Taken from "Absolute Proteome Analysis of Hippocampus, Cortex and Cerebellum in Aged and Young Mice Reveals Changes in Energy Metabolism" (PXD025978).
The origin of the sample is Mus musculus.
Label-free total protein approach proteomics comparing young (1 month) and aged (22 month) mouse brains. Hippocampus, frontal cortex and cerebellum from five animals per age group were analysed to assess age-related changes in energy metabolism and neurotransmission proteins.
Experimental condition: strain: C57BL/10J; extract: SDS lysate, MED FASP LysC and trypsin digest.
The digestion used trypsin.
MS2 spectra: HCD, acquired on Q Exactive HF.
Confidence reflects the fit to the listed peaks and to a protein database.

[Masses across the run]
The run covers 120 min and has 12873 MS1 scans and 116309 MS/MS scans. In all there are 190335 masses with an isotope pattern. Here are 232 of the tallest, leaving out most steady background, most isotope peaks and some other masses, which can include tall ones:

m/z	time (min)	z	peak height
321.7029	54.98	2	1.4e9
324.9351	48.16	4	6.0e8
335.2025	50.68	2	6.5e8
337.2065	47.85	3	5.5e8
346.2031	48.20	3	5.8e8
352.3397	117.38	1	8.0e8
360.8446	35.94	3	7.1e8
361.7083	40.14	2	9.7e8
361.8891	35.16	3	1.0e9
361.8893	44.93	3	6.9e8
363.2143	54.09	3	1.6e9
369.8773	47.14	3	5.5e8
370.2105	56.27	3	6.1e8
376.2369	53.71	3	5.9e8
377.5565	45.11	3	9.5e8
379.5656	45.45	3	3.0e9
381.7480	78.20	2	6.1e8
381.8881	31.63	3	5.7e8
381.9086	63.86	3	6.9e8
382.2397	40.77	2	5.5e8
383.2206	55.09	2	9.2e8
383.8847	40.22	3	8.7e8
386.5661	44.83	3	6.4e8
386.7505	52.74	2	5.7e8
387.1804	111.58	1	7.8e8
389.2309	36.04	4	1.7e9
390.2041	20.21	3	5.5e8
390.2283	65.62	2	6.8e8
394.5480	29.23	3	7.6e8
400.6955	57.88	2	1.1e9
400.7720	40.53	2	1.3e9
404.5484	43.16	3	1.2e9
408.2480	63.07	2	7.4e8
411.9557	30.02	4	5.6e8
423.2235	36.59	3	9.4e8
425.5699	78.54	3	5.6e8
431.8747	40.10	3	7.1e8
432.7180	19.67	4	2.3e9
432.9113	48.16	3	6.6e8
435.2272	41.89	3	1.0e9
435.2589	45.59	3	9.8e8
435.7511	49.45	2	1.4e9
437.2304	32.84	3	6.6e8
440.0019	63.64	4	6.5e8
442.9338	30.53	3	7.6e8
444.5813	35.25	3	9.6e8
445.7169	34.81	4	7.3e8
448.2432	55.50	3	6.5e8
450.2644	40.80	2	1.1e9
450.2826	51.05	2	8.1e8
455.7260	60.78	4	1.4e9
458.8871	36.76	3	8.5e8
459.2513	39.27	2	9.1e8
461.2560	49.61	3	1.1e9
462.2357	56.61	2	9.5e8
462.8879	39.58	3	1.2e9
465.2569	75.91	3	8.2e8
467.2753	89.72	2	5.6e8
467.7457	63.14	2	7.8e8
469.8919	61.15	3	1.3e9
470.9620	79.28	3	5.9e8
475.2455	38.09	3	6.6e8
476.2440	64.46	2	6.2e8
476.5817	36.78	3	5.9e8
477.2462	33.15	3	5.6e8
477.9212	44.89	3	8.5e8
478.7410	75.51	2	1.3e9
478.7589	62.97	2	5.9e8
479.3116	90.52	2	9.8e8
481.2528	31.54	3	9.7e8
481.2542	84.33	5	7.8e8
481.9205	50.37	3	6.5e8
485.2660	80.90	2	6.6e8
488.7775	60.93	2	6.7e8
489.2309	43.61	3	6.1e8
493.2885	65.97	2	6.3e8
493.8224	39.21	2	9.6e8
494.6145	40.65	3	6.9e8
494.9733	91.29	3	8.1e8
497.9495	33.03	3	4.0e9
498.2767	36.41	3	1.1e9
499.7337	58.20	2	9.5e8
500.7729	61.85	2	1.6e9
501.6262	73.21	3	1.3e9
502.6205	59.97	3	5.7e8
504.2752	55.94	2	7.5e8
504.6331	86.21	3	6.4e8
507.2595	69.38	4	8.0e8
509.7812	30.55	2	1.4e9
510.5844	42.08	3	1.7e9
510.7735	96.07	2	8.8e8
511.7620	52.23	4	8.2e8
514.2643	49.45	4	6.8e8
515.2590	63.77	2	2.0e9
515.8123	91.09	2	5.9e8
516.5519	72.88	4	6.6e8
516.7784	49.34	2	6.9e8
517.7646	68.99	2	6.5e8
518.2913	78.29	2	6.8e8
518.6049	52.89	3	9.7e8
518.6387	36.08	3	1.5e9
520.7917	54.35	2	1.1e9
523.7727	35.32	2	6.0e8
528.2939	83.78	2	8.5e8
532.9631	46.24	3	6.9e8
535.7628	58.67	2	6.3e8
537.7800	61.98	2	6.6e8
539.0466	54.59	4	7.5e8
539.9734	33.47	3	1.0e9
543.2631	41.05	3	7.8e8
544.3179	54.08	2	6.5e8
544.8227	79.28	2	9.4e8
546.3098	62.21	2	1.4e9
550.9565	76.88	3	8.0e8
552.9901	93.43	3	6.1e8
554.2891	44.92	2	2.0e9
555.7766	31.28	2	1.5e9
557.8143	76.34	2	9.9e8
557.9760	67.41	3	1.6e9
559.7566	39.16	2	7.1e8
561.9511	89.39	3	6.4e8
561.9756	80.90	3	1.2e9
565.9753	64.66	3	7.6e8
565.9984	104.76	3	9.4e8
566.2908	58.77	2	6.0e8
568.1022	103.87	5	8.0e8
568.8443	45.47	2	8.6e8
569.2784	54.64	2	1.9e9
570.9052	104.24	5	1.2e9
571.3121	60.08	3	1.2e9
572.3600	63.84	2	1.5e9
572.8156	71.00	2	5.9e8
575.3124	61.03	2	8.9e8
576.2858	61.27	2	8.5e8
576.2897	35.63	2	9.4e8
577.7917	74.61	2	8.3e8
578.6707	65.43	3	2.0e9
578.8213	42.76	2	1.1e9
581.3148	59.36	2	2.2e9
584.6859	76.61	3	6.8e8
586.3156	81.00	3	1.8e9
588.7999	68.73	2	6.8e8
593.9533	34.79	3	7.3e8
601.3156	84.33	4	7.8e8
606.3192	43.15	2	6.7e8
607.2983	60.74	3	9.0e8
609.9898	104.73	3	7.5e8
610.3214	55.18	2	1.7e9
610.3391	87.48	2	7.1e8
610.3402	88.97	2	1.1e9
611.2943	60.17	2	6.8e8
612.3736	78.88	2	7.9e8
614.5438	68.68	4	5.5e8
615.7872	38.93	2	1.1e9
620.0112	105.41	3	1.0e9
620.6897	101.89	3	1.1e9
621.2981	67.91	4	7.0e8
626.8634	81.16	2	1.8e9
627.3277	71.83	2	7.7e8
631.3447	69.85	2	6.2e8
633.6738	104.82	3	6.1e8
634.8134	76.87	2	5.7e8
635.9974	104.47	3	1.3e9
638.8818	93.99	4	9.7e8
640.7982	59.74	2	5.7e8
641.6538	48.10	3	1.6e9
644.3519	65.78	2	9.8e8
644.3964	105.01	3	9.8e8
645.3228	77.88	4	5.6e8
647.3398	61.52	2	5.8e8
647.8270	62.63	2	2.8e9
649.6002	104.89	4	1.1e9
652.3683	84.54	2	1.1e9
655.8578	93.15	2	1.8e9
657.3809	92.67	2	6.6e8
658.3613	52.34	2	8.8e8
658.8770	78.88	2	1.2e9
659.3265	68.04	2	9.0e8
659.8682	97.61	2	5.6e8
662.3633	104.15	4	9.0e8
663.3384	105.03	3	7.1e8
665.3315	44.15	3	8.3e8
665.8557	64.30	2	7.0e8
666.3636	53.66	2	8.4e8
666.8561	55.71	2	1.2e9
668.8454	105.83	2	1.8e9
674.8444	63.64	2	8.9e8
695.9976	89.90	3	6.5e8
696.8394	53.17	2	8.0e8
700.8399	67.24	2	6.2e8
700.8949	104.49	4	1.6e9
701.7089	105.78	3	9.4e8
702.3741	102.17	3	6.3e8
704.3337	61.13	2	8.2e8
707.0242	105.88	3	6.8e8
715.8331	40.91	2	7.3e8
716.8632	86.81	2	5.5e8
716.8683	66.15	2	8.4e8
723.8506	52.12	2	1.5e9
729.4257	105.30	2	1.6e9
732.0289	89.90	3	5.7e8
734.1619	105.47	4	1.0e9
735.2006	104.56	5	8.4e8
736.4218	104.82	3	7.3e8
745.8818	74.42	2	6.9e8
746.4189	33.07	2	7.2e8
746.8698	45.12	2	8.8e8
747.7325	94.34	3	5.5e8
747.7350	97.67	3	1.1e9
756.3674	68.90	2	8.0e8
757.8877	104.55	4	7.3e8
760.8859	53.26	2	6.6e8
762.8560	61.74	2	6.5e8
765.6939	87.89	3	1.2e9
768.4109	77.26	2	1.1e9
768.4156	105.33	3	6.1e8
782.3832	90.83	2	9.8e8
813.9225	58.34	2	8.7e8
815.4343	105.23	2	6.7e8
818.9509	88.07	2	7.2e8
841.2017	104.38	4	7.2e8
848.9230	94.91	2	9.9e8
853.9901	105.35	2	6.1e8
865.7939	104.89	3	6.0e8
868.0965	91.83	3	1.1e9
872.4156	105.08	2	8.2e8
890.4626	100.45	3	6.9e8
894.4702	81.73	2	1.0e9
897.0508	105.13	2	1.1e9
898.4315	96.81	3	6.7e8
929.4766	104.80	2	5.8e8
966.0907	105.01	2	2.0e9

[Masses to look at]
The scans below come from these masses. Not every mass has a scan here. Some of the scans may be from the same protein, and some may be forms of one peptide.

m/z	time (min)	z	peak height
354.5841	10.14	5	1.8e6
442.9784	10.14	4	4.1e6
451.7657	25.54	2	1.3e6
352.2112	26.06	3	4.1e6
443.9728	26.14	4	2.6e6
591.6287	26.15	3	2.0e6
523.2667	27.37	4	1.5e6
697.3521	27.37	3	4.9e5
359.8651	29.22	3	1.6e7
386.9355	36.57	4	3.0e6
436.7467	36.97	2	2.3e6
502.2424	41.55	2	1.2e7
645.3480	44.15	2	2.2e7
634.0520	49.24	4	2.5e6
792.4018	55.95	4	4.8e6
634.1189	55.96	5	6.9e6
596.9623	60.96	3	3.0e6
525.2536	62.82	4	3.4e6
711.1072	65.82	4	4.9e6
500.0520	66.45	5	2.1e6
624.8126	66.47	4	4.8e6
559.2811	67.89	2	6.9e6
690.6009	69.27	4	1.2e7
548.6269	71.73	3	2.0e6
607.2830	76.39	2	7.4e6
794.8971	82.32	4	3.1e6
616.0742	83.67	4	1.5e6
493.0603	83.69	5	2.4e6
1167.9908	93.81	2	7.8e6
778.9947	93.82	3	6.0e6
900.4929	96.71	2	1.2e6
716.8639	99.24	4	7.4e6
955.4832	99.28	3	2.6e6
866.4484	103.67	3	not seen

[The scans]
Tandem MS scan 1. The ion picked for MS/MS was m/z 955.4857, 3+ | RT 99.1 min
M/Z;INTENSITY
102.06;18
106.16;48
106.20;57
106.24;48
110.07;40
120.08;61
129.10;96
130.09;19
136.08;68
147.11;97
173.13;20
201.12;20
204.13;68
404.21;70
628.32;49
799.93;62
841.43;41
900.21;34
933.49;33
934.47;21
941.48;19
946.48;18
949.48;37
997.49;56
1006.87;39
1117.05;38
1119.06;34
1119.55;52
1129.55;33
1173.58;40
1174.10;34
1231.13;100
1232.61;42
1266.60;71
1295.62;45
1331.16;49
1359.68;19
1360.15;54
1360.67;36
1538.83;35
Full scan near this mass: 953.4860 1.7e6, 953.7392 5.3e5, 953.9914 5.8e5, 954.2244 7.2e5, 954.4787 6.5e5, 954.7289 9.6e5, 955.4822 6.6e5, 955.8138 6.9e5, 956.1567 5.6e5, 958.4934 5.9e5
Candidates:
1. GWLRDPNASPGDAGEQAIRQILDEAGK (confidence 0.90)
Source protein: Vinculin (Vcl, Q64727)
Fragment annotation:
y1: 147.11
y2: 204.13
y4: 404.21
y15++: 799.93
y18++: 934.47
y22++: 1119.06
b5: 628.32
b9: 997.49
b12: 1266.60
b21++: 1117.05
b22++: 1173.58
b23++: 1231.13
b24++: 1295.62
b25++: 1331.16
b26++: 1359.68
y1-H2O: 129.10
y1-NH3: 130.09
p-H2O+++: 949.48
imm(E): 102.06
y22++ 13C: 1119.55

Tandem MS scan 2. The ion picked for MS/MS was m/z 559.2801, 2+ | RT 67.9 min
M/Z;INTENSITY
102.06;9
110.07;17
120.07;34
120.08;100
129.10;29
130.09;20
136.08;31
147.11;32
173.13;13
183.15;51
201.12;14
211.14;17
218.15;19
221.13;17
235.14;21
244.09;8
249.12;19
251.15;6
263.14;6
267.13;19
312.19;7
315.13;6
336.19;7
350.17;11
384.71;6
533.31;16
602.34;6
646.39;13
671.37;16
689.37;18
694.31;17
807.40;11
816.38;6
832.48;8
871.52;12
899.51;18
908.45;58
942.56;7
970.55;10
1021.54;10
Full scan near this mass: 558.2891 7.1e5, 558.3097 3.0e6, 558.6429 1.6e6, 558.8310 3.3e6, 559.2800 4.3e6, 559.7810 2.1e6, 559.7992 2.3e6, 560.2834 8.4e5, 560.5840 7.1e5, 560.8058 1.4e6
Candidates: unknown

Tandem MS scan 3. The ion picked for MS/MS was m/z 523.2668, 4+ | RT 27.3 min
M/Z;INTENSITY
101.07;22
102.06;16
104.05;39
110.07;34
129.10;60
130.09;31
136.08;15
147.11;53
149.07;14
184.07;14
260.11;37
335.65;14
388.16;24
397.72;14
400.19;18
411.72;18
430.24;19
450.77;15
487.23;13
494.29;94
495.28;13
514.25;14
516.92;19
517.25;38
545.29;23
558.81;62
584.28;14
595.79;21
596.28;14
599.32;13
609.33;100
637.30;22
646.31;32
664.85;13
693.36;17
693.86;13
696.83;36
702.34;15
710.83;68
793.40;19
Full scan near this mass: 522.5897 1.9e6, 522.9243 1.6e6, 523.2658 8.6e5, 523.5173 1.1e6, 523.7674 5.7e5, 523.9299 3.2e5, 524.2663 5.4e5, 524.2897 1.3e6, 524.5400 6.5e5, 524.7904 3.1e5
Candidates:
1. MQQVGGSGQTESSLPGRSRK (confidence 0.90)
Source protein: C-Jun-amino-terminal kinase-interacting protein 3 (Mapk8ip3, Q9ESN9)
Fragment annotation:
y1: 147.11
y8++: 450.77
y9++: 494.29
y10++: 558.81
y11++: 609.33
b2: 260.11
b3: 388.16
b4: 487.23
y1-H2O: 129.10
y1-NH3: 130.09
y12-NH3++: 664.85
y13-NH3++: 693.36
y16-H2O++: 793.40
imm(Q): 101.07
imm(E): 102.06
imm(M): 104.05

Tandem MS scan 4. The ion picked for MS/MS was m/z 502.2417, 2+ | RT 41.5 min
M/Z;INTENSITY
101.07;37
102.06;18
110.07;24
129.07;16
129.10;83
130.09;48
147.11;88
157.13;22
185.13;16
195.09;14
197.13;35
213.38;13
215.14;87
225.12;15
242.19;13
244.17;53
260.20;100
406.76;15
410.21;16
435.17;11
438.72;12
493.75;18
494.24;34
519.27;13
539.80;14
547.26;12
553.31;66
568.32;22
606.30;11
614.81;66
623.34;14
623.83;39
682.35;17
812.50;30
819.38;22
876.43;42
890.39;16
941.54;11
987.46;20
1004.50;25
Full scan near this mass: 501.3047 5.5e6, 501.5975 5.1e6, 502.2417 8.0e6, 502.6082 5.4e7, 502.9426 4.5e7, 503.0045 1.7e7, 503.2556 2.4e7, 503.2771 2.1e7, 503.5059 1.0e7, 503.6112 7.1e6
Candidates:
1. IAELCDDPK (confidence 0.98)
Source protein: Vinculin (Vcl, Q64727)
Fragment annotation:
y1: 147.11
y2: 244.17
y8: 890.39
b2: 185.13
y1-H2O: 129.10
y1-NH3: 130.09
a2: 157.13
imm(E): 102.06

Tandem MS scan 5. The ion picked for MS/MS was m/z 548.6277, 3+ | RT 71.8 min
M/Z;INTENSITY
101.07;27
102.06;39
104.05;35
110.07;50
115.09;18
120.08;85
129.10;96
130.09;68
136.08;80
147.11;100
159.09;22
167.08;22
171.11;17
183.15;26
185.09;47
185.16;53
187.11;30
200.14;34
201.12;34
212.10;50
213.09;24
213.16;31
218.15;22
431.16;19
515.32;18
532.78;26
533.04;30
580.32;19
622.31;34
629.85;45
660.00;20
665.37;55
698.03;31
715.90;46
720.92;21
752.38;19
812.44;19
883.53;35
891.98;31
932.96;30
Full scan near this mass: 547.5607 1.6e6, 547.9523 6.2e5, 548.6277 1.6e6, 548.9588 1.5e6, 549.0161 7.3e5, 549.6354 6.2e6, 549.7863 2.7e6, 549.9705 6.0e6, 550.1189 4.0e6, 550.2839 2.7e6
Candidates:
1. DPTAVERANLLNMAK via the M+1 peak (confidence 0.90)
Source protein: RUN and FYVE domain-containing 2 (Rufy2, Q8BR30)
Fragment annotation:
y1: 147.11
y2: 218.15
y10++: 580.32
y11++: 629.85
y12++: 665.37
y13++: 715.90
b2: 213.09
y1-H2O: 129.10
y1-NH3: 130.09
y2-H2O: 200.14
y2-NH3: 201.12
a2: 185.09
imm(E): 102.06
imm(M): 104.05

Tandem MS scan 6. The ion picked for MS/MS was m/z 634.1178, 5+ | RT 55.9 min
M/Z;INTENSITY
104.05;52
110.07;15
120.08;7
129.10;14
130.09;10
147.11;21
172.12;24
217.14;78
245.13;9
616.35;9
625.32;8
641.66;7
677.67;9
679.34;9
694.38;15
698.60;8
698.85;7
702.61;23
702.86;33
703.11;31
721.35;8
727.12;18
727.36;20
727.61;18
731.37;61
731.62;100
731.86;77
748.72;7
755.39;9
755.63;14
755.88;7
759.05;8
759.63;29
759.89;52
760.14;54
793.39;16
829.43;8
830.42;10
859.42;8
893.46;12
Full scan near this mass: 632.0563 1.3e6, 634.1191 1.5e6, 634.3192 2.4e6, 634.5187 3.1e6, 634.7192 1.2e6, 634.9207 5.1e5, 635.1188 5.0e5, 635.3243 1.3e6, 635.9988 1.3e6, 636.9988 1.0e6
Candidates:
1. MIDERQQELTHQEHRVMLVNSMNTVK (confidence 0.90)
Source protein: Vinculin (Vcl, Q64727)
Fragment annotation:
y1: 147.11
y6: 679.34
y7: 793.39
y14++: 829.43
y15++: 893.46
y16+++: 641.66
b2: 245.13
b16+++: 677.67
b17+++: 721.35
b18+++: 759.05
y1-H2O: 129.10
y1-NH3: 130.09
a2: 217.14
imm(M): 104.05
imm(H): 110.07

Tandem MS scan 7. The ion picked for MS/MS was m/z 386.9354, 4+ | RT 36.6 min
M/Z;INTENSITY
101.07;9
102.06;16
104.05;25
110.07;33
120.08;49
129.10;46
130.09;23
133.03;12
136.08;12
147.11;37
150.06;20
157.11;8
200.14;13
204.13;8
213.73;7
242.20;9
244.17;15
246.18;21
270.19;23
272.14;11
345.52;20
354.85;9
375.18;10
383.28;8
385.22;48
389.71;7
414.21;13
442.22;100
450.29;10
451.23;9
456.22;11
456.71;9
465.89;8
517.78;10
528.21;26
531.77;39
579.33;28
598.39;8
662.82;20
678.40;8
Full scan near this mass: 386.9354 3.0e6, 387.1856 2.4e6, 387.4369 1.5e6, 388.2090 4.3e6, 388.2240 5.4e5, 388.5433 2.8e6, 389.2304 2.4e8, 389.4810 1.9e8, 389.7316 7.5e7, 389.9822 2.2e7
Candidates:
1. RQEAHRFHFDAM (confidence 0.90)
Source protein: T-cell immunomodulatory protein (Itfg1, Q99KW9)
Fragment annotation:
y1: 150.06
b3: 414.21
b6++: 389.71
b8++: 531.77
b8+++: 354.85
b10++: 662.82
b10+++: 442.22
b11+++: 465.89
imm(Q): 101.07
imm(E): 102.06
imm(M): 104.05
imm(H): 110.07
imm(F): 120.08

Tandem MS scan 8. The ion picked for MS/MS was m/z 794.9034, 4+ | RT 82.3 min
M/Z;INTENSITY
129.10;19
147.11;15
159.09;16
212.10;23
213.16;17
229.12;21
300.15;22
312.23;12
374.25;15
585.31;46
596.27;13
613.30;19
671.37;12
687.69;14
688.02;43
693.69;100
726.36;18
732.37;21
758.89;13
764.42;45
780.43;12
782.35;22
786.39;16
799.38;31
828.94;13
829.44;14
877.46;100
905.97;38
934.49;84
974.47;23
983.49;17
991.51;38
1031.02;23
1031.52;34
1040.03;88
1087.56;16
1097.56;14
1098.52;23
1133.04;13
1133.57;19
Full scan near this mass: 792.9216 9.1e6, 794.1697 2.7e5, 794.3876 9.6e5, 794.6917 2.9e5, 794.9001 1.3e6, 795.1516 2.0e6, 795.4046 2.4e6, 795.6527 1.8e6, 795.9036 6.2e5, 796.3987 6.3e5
Candidates:
1. IDAAQNWLADPNGGPEGEEQIRGALAEARK (confidence 0.99)
Source protein: Vinculin (Vcl, Q64727)
Fragment annotation:
y1: 147.11
y3: 374.25
y14++: 764.42
y15++: 828.94
y16++: 877.46
y16+++: 585.31
y17++: 905.97
y18++: 934.49
y19++: 991.51
y20++: 1040.03
y20+++: 693.69
y21++: 1097.56
b2: 229.12
b3: 300.15
b6: 613.30
b7: 799.38
b9: 983.49
b10: 1098.52
y1-H2O: 129.10
y20-H2O++: 1031.02
y20-NH3++: 1031.52
b6-NH3: 596.27
b7-NH3: 782.35
PN internal: 212.10
imm(W): 159.09
y15++ 13C: 829.44

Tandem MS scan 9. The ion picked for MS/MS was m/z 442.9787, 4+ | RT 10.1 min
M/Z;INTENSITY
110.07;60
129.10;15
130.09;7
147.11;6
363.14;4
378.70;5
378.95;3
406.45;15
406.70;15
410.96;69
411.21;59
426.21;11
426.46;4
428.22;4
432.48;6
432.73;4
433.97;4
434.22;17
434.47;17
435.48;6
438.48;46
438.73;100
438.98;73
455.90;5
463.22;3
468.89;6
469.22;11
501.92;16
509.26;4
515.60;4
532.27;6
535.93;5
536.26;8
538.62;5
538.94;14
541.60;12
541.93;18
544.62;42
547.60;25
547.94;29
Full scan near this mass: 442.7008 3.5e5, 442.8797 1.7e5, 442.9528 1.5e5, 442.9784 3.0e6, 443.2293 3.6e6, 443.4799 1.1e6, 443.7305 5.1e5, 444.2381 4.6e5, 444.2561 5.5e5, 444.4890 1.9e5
Candidates:
1. HSQSRRPSSWRQEK (confidence 0.90)
Source protein: Peptidyl-prolyl cis-trans isomerase NIMA-interacting 1 (Pin1, Q9QUR7)
Fragment annotation:
y1: 147.11
y8++: 509.26
y12+++: 515.60
y13+++: 544.62
b11+++: 455.90
b13+++: 541.60
y1-H2O: 129.10
y1-NH3: 130.09
p-H2O++++: 438.48
p-NH3++++: 438.73
RPSS internal: 428.22
imm(H): 110.07
p-NH3++++ 13C: 438.98
b13+++ 13C: 541.93

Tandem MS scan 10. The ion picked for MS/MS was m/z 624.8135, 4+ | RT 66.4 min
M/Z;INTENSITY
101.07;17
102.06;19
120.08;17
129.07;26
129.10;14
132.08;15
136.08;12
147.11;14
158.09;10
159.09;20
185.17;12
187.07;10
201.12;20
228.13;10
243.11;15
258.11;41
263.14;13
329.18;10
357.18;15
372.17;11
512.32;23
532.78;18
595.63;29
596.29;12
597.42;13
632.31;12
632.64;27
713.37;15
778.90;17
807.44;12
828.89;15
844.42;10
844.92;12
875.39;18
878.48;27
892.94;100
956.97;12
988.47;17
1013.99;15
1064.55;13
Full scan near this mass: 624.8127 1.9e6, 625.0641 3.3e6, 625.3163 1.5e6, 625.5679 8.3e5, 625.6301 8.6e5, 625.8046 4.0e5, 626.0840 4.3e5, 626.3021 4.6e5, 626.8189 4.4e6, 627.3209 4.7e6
Candidates:
1. AGEVINQPMMMAARQLHDEARK (confidence 0.90)
Source protein: Vinculin (Vcl, Q64727)
Fragment annotation:
y1: 147.11
y12++: 713.37
y13++: 778.90
y14++: 844.42
y15++: 892.94
y15+++: 595.63
y16++: 956.97
y17++: 1013.99
b2: 129.07
b3: 258.11
b4: 357.18
y1-H2O: 129.10
b18-H2O++: 988.47
a2: 101.07
a4: 329.18
GE internal: 187.07
IN internal: 228.13
NQ internal: 243.11
imm(E): 102.06
y14++ 13C: 844.92
Apparently also in the isolation window: NAWADIERFK (2+), giving b3 372.17, y6 807.44, y7 878.48, y8 1064.55

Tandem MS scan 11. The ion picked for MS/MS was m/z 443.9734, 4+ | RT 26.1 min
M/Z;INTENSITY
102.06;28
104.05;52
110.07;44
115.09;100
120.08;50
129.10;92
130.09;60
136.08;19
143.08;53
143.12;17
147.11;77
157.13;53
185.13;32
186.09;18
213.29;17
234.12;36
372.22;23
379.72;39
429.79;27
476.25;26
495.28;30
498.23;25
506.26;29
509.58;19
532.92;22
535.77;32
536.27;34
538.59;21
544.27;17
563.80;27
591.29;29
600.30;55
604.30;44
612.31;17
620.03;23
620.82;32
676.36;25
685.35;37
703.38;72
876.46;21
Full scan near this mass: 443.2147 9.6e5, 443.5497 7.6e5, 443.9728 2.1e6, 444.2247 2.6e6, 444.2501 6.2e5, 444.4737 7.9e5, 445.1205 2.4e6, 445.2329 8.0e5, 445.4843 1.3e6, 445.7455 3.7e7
Candidates:
1. AANFENHSGRLGATAEK (confidence 0.90)
Source protein: Vinculin (Vcl, Q64727)
Fragment annotation:
y1: 147.11
y10++: 495.28
y11++: 563.80
y12++: 620.82
y13++: 685.35
y14+++: 506.26
y15+++: 544.27
b2: 143.08
y1-H2O: 129.10
y1-NH3: 130.09
y12-NH3++: 612.31
a2: 115.09
imm(E): 102.06
imm(H): 110.07
imm(F): 120.08

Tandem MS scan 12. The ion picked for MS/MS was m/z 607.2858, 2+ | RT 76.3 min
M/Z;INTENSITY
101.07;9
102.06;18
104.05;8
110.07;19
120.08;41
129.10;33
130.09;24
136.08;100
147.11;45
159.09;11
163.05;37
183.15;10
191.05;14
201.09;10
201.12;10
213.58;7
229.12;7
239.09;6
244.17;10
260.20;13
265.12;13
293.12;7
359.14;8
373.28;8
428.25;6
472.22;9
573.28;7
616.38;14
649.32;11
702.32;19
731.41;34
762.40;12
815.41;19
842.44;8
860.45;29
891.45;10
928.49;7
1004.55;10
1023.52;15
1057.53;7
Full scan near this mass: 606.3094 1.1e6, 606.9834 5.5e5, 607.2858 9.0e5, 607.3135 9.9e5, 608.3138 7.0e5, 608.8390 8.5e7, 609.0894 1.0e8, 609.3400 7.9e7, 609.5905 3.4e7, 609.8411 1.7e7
Candidates:
1. SCYEDGWLIK (confidence 0.99)
Source protein: Glycine cleavage system H protein, mitochondrial (Gcsh, Q91WK5)
Fragment annotation:
y1: 147.11
y2: 260.20
y3: 373.28
y5: 616.38
y6: 731.41
y7: 860.45
y8: 1023.52
b2: 191.05
y1-H2O: 129.10
y1-NH3: 130.09
y7-H2O: 842.44
a2: 163.05
YE-CO internal: 265.12
YE internal: 293.12
DGW internal: 359.14
DGWL internal: 472.22
imm(E): 102.06
imm(Y): 136.08
imm(W): 159.09

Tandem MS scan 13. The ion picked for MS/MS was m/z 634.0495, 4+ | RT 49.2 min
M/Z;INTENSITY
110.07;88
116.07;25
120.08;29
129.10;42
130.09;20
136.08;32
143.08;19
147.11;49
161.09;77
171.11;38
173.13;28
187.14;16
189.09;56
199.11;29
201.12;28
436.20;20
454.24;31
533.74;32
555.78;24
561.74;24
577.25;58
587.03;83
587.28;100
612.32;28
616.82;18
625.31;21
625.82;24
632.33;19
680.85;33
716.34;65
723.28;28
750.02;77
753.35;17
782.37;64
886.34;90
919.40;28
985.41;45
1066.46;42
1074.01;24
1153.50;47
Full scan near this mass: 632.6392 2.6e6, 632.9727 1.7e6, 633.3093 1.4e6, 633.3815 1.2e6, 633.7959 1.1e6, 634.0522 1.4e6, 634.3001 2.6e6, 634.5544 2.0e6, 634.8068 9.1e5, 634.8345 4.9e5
Candidates:
1. TSPTSGEGTRPGGIIHVYGDDSSDK (confidence 0.90)
Source protein: C-Jun-amino-terminal kinase-interacting protein 3 (Mapk8ip3, Q9ESN9)
Fragment annotation:
y1: 147.11
y4: 436.20
y7: 723.28
y8: 886.34
y9: 985.41
y10++: 561.74
y18+++: 625.31
y21++: 1074.01
y21+++: 716.34
y22+++: 750.02
y23+++: 782.37
y23++++: 587.03
b2: 189.09
y1-H2O: 129.10
y1-NH3: 130.09
a2: 161.09
GI internal: 171.11
PT internal: 199.11
imm(H): 110.07
imm(Y): 136.08
y23++++ 13C: 587.28

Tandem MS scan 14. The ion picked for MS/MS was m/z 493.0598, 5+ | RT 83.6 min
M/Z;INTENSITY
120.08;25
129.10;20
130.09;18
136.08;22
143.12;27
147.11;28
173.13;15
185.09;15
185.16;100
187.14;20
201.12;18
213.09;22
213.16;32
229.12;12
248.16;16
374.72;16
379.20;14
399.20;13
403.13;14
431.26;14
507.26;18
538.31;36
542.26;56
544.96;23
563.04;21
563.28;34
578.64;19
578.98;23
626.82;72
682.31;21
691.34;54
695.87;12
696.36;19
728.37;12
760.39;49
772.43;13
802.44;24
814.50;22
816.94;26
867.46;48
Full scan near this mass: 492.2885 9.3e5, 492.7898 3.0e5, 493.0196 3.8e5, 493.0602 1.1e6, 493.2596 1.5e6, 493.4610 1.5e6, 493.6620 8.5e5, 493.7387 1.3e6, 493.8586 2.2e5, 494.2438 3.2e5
Candidates:
1. VIPDCSLTLEDFVRYRHQAAK (confidence 0.90)
Source protein: PHD finger protein 24 (Phf24, Q80TL4)
Fragment annotation:
y1: 147.11
y11++: 695.87
y12++: 760.39
y12+++: 507.26
y13++: 816.94
y13+++: 544.96
y14++: 867.46
y14+++: 578.64
b2: 213.16
b7: 728.37
y1-H2O: 129.10
y1-NH3: 130.09
y2-NH3: 201.12
a2: 185.16
PD-CO internal: 185.09
PD internal: 213.09
PDCS internal: 403.13
imm(F): 120.08
imm(Y): 136.08
y14+++ 13C: 578.98

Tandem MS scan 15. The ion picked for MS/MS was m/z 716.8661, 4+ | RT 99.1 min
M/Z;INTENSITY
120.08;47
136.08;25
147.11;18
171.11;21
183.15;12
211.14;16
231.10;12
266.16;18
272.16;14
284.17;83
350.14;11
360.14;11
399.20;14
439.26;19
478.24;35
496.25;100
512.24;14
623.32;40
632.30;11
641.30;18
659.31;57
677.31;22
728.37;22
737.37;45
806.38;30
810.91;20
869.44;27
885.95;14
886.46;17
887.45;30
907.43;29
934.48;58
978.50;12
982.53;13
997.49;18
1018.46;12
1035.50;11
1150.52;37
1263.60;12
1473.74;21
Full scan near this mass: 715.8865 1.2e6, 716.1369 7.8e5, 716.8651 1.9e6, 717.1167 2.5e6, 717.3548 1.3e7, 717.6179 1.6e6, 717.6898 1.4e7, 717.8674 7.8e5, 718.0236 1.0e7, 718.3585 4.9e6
The same neutral mass as scan 1, in a different charge state and at about the same time. Shared peaks include that scan's b9, y1 and y18++.
Candidates:
1. GWLRDPNASPGDAGEQAIRQILDEAGK (confidence 0.60)
2. none of these (confidence 0.40)
Source protein: Vinculin (Vcl, Q64727), if the peptide is right
Fragment annotation:
y1: 147.11
y17++: 885.95
y18++: 934.48
y18+++: 623.32
b9: 997.49
y17++ 13C: 886.46

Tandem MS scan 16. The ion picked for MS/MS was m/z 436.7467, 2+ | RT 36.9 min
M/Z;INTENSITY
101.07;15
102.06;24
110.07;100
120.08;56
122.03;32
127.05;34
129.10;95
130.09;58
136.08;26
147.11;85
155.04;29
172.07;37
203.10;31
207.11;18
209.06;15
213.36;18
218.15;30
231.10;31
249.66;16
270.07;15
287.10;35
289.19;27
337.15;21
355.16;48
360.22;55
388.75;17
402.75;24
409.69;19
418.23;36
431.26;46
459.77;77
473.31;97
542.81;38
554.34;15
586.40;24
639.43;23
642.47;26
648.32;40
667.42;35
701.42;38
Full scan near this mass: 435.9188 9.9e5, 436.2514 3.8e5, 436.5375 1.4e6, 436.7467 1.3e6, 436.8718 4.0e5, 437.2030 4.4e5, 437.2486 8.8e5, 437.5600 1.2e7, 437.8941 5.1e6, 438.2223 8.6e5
Candidates:
1. GNDIIAAAK (confidence 0.99)
Source protein: Vinculin (Vcl, Q64727)
Fragment annotation:
y1: 147.11
y2: 218.15
y3: 289.19
y4: 360.22
y5: 473.31
y7: 701.42
b2: 172.07
b3: 287.10
y1-H2O: 129.10
y1-NH3: 130.09
b2-NH3: 155.04
b3-NH3: 270.07

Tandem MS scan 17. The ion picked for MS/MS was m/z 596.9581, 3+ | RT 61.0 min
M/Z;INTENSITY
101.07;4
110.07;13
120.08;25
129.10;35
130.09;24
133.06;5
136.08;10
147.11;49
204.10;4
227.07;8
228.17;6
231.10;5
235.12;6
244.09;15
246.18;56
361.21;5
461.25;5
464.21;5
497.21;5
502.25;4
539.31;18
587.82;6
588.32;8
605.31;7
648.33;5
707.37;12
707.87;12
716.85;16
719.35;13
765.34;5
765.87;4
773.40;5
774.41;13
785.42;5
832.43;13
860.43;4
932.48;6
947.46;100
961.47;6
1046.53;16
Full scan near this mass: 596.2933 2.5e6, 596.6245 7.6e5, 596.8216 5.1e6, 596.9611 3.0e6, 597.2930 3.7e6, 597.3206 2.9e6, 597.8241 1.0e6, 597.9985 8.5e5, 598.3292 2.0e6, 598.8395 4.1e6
Candidates:
1. DQIHDVEGRYMQGLK (confidence 0.90)
Source protein: Leucine-rich repeat flightless-interacting protein 2 (Lrrfip2, A0A668KLE1)
Fragment annotation:
y1: 147.11
y11++: 648.33
y12++: 716.85
y13++: 773.40
b2: 244.09
b13++: 765.34
y1-H2O: 129.10
y1-NH3: 130.09
b2-NH3: 227.07
imm(Q): 101.07
imm(H): 110.07
imm(Y): 136.08

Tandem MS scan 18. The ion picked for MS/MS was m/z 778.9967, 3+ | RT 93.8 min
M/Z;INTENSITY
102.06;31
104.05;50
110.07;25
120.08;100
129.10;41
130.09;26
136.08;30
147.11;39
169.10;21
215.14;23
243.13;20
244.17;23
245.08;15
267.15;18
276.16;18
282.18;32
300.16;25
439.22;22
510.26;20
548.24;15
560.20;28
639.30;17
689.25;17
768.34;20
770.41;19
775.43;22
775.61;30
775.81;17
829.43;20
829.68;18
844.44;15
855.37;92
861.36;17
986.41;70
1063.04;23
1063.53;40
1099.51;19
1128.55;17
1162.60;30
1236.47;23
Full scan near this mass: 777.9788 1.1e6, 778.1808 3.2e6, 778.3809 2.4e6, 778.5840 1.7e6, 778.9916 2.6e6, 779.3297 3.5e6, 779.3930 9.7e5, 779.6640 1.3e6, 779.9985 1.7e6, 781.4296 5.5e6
Candidates:
1. MTLSDPSEMDELMSEEAYEK (confidence 0.99)
Source protein: Glycine cleavage system H protein, mitochondrial (Gcsh, Q91WK5)
Fragment annotation:
y1: 147.11
y2: 276.16
y3: 439.22
y4: 510.26
y5: 639.30
y6: 768.34
y7: 855.37
y8: 986.41
b5: 548.24
b8: 861.36
b11: 1236.47
y1-H2O: 129.10
y1-NH3: 130.09
TL internal: 215.14
EL internal: 243.13
DE internal: 245.08
PSEMD internal: 560.20
PSEMDE internal: 689.25
imm(E): 102.06
imm(M): 104.05
imm(Y): 136.08

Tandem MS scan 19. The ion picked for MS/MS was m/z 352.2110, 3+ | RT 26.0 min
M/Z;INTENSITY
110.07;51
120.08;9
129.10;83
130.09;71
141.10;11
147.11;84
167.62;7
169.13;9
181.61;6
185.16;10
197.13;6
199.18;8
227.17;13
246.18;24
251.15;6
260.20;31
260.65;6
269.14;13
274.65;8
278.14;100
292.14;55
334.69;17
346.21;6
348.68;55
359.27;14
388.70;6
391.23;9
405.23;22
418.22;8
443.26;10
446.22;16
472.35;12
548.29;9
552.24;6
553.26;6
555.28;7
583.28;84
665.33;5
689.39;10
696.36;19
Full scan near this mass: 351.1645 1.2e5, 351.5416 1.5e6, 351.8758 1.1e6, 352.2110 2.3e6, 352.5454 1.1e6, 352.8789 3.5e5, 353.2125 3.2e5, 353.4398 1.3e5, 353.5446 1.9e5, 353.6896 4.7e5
Candidates:
1. VRCSHLLVK (confidence 0.99)
Source protein: Peptidyl-prolyl cis-trans isomerase NIMA-interacting 1 (Pin1, Q9QUR7)
Fragment annotation:
y1: 147.11
y2: 246.18
y3: 359.27
y4: 472.35
b4: 446.22
b5: 583.28
b5++: 292.14
b6: 696.36
b6++: 348.68
b7++: 405.23
y1-H2O: 129.10
y1-NH3: 130.09
b2-NH3++: 120.08
a4: 418.22
a5: 555.28
p-H2O+++: 346.21
LL-CO internal: 199.18
LL internal: 227.17
HL internal: 251.15
imm(H): 110.07

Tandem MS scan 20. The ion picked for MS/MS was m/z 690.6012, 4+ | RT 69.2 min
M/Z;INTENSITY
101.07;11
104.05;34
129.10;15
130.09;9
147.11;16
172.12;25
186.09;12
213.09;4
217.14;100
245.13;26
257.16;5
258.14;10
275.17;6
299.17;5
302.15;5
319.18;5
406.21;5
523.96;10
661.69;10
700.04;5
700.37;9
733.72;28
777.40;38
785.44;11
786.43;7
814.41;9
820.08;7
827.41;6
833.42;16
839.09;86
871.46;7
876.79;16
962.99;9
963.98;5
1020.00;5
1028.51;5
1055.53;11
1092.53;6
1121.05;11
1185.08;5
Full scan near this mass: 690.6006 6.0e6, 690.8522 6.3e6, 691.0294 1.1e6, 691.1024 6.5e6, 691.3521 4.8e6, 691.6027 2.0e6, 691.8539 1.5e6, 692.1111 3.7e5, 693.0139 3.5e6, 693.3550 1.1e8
Candidates:
1. MLGQMTDQVADLRARGQGASPVAMQK (confidence 0.90)
Source protein: Vinculin (Vcl, Q64727)
Fragment annotation:
y1: 147.11
y2: 275.17
y3: 406.21
y15++: 785.44
y15+++: 523.96
y19+++: 661.69
y20+++: 700.04
y21+++: 733.72
y22+++: 777.40
y23+++: 820.08
y24+++: 839.09
y25+++: 876.79
b2: 245.13
b3: 302.15
b21++: 1092.53
y1-H2O: 129.10
y1-NH3: 130.09
y2-H2O: 257.16
y2-NH3: 258.14
y8-NH3: 814.41
y11-H2O: 1055.53
a2: 217.14
GQ internal: 186.09
LGQ internal: 299.17
imm(Q): 101.07
imm(M): 104.05
y20+++ 13C: 700.37

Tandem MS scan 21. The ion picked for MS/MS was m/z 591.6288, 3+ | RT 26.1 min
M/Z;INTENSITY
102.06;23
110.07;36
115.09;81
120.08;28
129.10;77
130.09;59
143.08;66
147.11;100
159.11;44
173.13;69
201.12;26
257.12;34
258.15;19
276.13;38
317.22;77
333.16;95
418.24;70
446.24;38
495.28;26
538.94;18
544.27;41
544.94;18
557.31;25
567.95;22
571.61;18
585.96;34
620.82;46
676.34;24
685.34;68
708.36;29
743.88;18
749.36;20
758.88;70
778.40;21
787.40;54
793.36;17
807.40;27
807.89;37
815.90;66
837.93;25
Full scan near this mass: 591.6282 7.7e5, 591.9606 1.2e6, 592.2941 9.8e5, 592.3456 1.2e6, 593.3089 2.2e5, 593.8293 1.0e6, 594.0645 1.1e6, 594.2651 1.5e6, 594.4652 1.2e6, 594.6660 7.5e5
The same neutral mass as scan 11, at another charge and at about the same time. Shared peaks include that scan's b2, y1, y10++, y12++, y13++ and y15+++.
Candidates:
1. AANFENHSGRLGATAEK (confidence 0.90)
Source protein: Vinculin (Vcl, Q64727)
Fragment annotation:
y1: 147.11
y10++: 495.28
y12++: 620.82
y13++: 685.34
y14++: 758.88
y15++: 815.90
y15+++: 544.27
y16+++: 567.95
b2: 143.08
b3: 257.12
b15++: 749.36
y1-H2O: 129.10
y1-NH3: 130.09
y2-H2O: 258.15
y13-H2O++: 676.34
a2: 115.09
p-NH3+++: 585.96
ANF internal: 333.16
imm(E): 102.06
imm(H): 110.07
imm(F): 120.08

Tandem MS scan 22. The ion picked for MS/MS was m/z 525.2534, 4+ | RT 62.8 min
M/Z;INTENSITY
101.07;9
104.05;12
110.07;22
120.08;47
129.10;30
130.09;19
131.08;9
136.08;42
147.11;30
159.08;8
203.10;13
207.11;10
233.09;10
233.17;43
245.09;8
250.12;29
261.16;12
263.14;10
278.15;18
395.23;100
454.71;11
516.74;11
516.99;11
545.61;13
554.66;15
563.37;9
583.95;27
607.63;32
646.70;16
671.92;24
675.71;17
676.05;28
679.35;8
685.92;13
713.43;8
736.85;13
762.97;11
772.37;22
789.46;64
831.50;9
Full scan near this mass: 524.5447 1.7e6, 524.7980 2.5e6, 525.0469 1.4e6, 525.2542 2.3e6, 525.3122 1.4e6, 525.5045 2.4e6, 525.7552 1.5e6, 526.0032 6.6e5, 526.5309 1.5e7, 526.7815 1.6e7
Candidates:
1. NYADQISRLEERESEMK (confidence 0.90)
Source protein: C-Jun-amino-terminal kinase-interacting protein 3 (Mapk8ip3, Q9ESN9)
Fragment annotation:
y1: 147.11
y2: 278.15
y7++: 454.71
y13+++: 545.61
y14+++: 583.95
y15+++: 607.63
y1-H2O: 129.10
y1-NH3: 130.09
a2: 250.12
imm(Q): 101.07
imm(M): 104.05
imm(Y): 136.08

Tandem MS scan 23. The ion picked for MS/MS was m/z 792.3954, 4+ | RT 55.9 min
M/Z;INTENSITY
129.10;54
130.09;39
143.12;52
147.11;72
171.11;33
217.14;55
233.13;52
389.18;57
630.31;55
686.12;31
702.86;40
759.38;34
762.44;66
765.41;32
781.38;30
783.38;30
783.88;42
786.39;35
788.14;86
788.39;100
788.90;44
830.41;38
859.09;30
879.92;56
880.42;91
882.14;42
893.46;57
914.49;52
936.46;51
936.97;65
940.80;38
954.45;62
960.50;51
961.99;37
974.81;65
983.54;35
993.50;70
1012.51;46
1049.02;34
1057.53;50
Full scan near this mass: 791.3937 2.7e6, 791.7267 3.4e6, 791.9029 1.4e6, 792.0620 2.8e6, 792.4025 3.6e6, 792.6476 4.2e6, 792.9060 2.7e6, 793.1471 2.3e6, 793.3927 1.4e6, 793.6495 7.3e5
Candidates:
1. MIDERQQELTHQEHRVMLVNSMNTVK (confidence 0.90)
Source protein: Vinculin (Vcl, Q64727)
Fragment annotation:
y1: 147.11
y15++: 893.46
y16++: 961.99
y17++: 1012.51
y23+++: 936.46
y24+++: 974.81
b21+++: 859.09
b23+++: 940.80
y1-H2O: 129.10
y1-NH3: 130.09
a2: 217.14
p-NH3++++: 788.14
p-NH3++++ 13C: 788.39

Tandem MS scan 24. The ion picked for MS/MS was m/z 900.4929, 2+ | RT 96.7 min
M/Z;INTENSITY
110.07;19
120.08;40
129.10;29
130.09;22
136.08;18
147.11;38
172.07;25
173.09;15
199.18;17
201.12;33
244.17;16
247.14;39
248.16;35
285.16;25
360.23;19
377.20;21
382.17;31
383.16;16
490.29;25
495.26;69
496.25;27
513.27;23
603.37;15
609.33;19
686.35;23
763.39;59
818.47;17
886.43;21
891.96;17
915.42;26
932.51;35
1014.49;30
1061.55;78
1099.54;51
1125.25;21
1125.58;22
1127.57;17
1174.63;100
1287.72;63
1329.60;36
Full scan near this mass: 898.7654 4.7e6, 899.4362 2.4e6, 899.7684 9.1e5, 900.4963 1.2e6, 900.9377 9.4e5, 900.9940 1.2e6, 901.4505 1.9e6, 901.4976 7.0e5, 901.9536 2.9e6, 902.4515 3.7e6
Candidates:
1. EVGNLLLENSQLLETK (confidence 0.99)
Source protein: C-Jun-amino-terminal kinase-interacting protein 3 (Mapk8ip3, Q9ESN9)
Fragment annotation:
y1: 147.11
y2: 248.16
y3: 377.20
y4: 490.29
y5: 603.37
y7: 818.47
y8: 932.51
y9: 1061.55
y10: 1174.63
y11: 1287.72
b5: 513.27
y1-H2O: 129.10
y1-NH3: 130.09
b4-H2O: 382.17
b4-NH3: 383.16
b5-H2O: 495.26
b6-NH3: 609.33
a2: 201.12
GN internal: 172.07
GNL internal: 285.16

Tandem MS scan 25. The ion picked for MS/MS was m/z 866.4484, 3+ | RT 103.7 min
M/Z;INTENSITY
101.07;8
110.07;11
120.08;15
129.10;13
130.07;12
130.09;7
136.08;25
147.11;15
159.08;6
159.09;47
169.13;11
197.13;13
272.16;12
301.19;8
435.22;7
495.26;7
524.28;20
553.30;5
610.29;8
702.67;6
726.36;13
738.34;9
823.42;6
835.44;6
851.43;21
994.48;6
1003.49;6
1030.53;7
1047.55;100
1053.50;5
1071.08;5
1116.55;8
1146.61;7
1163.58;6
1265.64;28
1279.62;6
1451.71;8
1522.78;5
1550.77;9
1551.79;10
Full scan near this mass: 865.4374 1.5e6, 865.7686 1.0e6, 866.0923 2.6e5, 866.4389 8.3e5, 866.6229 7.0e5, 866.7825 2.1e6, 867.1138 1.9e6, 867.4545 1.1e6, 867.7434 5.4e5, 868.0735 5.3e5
Candidates:
1. SAIYLMRSGTGQWVPVLQDFSNK (confidence 0.99)
Source protein: T-cell immunomodulatory protein (Itfg1, Q99KW9)
Fragment annotation:
y1: 147.11
y4: 495.26
y5: 610.29
y6: 738.34
y7: 851.43
y9: 1047.55
y9++: 524.28
y10: 1146.61
y20++: 1163.58
b2: 159.08
b3: 272.16
b4: 435.22
b7: 835.44
b12: 1265.64
b13: 1451.71
b13++: 726.36
b14: 1550.77
y1-H2O: 129.10
y1-NH3: 130.09
y9-NH3: 1030.53
a14: 1522.78
VP-CO internal: 169.13
VP internal: 197.13
PVLQD internal: 553.30
imm(Q): 101.07
imm(F): 120.08
imm(Y): 136.08
imm(W): 159.09

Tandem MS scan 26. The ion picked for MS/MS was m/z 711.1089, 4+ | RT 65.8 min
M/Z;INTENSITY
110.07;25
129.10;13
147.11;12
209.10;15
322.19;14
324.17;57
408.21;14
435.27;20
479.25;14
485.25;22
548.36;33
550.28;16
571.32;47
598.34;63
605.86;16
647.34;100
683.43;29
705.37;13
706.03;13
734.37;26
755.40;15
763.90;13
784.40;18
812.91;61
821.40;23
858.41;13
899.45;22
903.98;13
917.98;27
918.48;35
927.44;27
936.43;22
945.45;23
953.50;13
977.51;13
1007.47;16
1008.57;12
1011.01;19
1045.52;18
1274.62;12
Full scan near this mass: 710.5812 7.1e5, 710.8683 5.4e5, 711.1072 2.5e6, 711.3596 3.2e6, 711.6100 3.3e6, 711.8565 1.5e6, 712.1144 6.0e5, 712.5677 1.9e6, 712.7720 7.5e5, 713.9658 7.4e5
Candidates:
1. RLTEAPSCSVSISHVGPIADSSPAASSSK (confidence 0.99)
Source protein: PHD finger protein 24 (Phf24, Q80TL4)
Fragment annotation:
y1: 147.11
y4: 408.21
y5: 479.25
y6: 550.28
y7: 647.34
y7++: 324.17
y8: 734.37
y9: 821.40
y10: 936.43
y11: 1007.47
y14: 1274.62
y19++: 899.45
b5: 571.32
b8: 858.41
b9: 945.45
b15++: 784.40
b16++: 812.91
b18++: 917.98
b19++: 953.50
b20++: 1011.01
y1-H2O: 129.10
b9-H2O: 927.44
b21-H2O++: 1045.52
imm(H): 110.07
b18++ 13C: 918.48

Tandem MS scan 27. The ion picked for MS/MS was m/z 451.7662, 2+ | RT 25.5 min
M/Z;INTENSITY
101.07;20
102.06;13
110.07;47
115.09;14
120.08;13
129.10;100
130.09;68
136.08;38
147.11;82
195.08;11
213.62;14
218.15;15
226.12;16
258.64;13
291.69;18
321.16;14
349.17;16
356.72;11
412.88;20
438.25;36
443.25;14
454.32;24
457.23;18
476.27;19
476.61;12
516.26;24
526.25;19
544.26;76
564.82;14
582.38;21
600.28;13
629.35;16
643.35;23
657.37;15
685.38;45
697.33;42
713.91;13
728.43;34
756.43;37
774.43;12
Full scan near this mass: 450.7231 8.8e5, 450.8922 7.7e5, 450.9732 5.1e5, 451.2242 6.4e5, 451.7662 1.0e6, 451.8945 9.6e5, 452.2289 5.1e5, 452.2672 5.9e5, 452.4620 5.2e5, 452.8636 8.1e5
Candidates:
1. RALIQCAK (confidence 0.95)
Source protein: Vinculin (Vcl, Q64727)
Fragment annotation:
y1: 147.11
y2: 218.15
y3: 321.16
b4: 454.32
b5: 582.38
b5++: 291.69
b6: 685.38
b7: 756.43
y1-H2O: 129.10
y1-NH3: 130.09
a7: 728.43
p-NH3++: 443.25
imm(Q): 101.07
Apparently also in the isolation window: RWNSLPSDNHK (3+), giving b3 457.23, b4 544.26, y5 600.28, y6 697.33

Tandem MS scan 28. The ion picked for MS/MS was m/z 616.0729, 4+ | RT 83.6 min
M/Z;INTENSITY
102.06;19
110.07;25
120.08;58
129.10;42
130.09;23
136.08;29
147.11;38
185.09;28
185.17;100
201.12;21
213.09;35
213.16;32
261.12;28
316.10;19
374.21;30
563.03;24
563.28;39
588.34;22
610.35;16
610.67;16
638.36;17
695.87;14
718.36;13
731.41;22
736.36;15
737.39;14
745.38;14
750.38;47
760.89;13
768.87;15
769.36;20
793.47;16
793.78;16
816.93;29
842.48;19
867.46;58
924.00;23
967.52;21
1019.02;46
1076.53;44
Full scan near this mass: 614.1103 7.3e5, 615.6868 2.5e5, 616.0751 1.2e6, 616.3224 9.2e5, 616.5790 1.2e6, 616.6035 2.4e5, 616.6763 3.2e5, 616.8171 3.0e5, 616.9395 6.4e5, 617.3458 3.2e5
Same neutral mass as scan 14, at another charge and at about the same time. The peaks in common include that scan's b2, y1, y11++, y13++ and y14++.
Candidates:
1. VIPDCSLTLEDFVRYRHQAAK (confidence 0.99)
Source protein: PHD finger protein 24 (Phf24, Q80TL4)
Fragment annotation:
y1: 147.11
y10++: 638.36
y11++: 695.87
y13++: 816.93
y14++: 867.46
y15++: 924.00
y16++: 967.52
y17++: 1019.02
y18++: 1076.53
y19+++: 750.38
y19++++: 563.03
b2: 213.16
y1-H2O: 129.10
y1-NH3: 130.09
y2-NH3: 201.12
a2: 185.17
PD-CO internal: 185.09
PD internal: 213.09
PDC internal: 316.10
imm(E): 102.06
imm(H): 110.07
imm(F): 120.08
imm(Y): 136.08
y19++++ 13C: 563.28

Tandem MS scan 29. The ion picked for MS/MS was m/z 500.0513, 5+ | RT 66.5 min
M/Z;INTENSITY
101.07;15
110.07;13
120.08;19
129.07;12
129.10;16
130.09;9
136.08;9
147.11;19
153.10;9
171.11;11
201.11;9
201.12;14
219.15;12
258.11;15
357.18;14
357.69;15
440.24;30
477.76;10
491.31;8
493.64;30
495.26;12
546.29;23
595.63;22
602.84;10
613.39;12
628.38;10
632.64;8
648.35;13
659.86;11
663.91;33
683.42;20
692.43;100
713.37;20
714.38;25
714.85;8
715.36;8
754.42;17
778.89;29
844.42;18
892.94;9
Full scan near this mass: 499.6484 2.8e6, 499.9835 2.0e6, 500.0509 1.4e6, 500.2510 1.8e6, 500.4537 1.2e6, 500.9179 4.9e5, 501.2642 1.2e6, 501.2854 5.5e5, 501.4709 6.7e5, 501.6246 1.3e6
The same neutral mass as scan 10, at another charge and at about the same time. The peaks in common include that scan's b3, b4, y1, y12++, y13++, y14++, y15++ and y15+++.
Candidates:
1. AGEVINQPMMMAARQLHDEARK (confidence 0.90)
Source protein: Vinculin (Vcl, Q64727)
Fragment annotation:
y1: 147.11
y12++: 713.37
y13++: 778.89
y14++: 844.42
y15++: 892.94
y15+++: 595.63
b2: 129.07
b3: 258.11
b4: 357.18
y1-H2O: 129.10
y1-NH3: 130.09
a2: 101.07
imm(H): 110.07

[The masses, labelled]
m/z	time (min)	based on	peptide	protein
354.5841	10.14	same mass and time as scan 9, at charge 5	HSQSRRPSSWRQEK	Pin1
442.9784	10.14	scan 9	HSQSRRPSSWRQEK	Pin1
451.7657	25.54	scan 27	RALIQCAK	Vcl
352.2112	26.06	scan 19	VRCSHLLVK	Pin1
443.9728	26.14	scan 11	AANFENHSGRLGATAEK	Vcl
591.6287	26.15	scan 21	AANFENHSGRLGATAEK	Vcl
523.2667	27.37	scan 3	MQQVGGSGQTESSLPGRSRK	Mapk8ip3
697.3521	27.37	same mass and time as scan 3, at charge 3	MQQVGGSGQTESSLPGRSRK	Mapk8ip3
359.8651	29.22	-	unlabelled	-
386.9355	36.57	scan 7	RQEAHRFHFDAM	Itfg1
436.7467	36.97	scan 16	GNDIIAAAK	Vcl
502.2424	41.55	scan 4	IAELCDDPK	Vcl
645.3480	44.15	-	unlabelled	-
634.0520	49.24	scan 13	TSPTSGEGTRPGGIIHVYGDDSSDK	Mapk8ip3
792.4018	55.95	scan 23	MIDERQQELTHQEHRVMLVNSMNTVK	Vcl
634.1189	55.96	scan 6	MIDERQQELTHQEHRVMLVNSMNTVK	Vcl
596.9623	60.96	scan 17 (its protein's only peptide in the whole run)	DQIHDVEGRYMQGLK	Lrrfip2 (rests on one peptide)
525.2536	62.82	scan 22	NYADQISRLEERESEMK	Mapk8ip3
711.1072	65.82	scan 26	RLTEAPSCSVSISHVGPIADSSPAASSSK	Phf24
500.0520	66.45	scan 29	AGEVINQPMMMAARQLHDEARK	Vcl
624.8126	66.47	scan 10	AGEVINQPMMMAARQLHDEARK	Vcl
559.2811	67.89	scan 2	unlabelled	-
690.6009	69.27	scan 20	MLGQMTDQVADLRARGQGASPVAMQK	Vcl
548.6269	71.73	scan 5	DPTAVERANLLNMAK via the M+1 peak	Rufy2
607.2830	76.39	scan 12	SCYEDGWLIK	Gcsh
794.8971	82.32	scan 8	IDAAQNWLADPNGGPEGEEQIRGALAEARK	Vcl
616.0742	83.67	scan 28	VIPDCSLTLEDFVRYRHQAAK	Phf24
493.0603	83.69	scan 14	VIPDCSLTLEDFVRYRHQAAK	Phf24
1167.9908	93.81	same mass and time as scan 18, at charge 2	MTLSDPSEMDELMSEEAYEK	Gcsh
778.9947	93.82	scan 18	MTLSDPSEMDELMSEEAYEK	Gcsh
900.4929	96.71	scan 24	EVGNLLLENSQLLETK	Mapk8ip3
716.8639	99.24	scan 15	GWLRDPNASPGDAGEQAIRQILDEAGK (uncertain)	Vcl, if the peptide is right
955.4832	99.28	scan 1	GWLRDPNASPGDAGEQAIRQILDEAGK	Vcl
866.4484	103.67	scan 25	SAIYLMRSGTGQWVPVLQDFSNK	Itfg1

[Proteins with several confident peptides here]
- Scans 1, 4, 6, 8, 10, 11, 16, 20, 21, 23, 27 and 29: 9 peptides of Vinculin (Vcl, Q64727). These scans cover residues 174-199, 282-308, 327-352, 388-426, 630-646, 890-911, 916-924 and 945-952 of its 1066 residues. Scan 15 may belong here too.
- Scans 3, 13, 22 and 24: 4 peptides of C-Jun-amino-terminal kinase-interacting protein 3 (Mapk8ip3, Q9ESN9). These scans cover residues 142-158, 184-203, 420-435 and 1191-1215 of its 1337 residues.
- Scans 7 and 25: 2 peptides of T-cell immunomodulatory protein (Itfg1, Q99KW9). These scans cover residues 286-308 and 599-610 of its 610 residues.
- Scans 9 and 19: 2 peptides of Peptidyl-prolyl cis-trans isomerase NIMA-interacting 1 (Pin1, Q9QUR7). These scans cover residues 57-79 of its 165 residues.
- Scans 12 and 18: 2 peptides of Glycine cleavage system H protein, mitochondrial (Gcsh, Q91WK5). These scans cover residues 134-163 of its 170 residues.
- Scans 14, 26 and 28: 2 peptides of PHD finger protein 24 (Phf24, Q80TL4). These scans cover residues 212-232 and 327-355 of its 400 residues.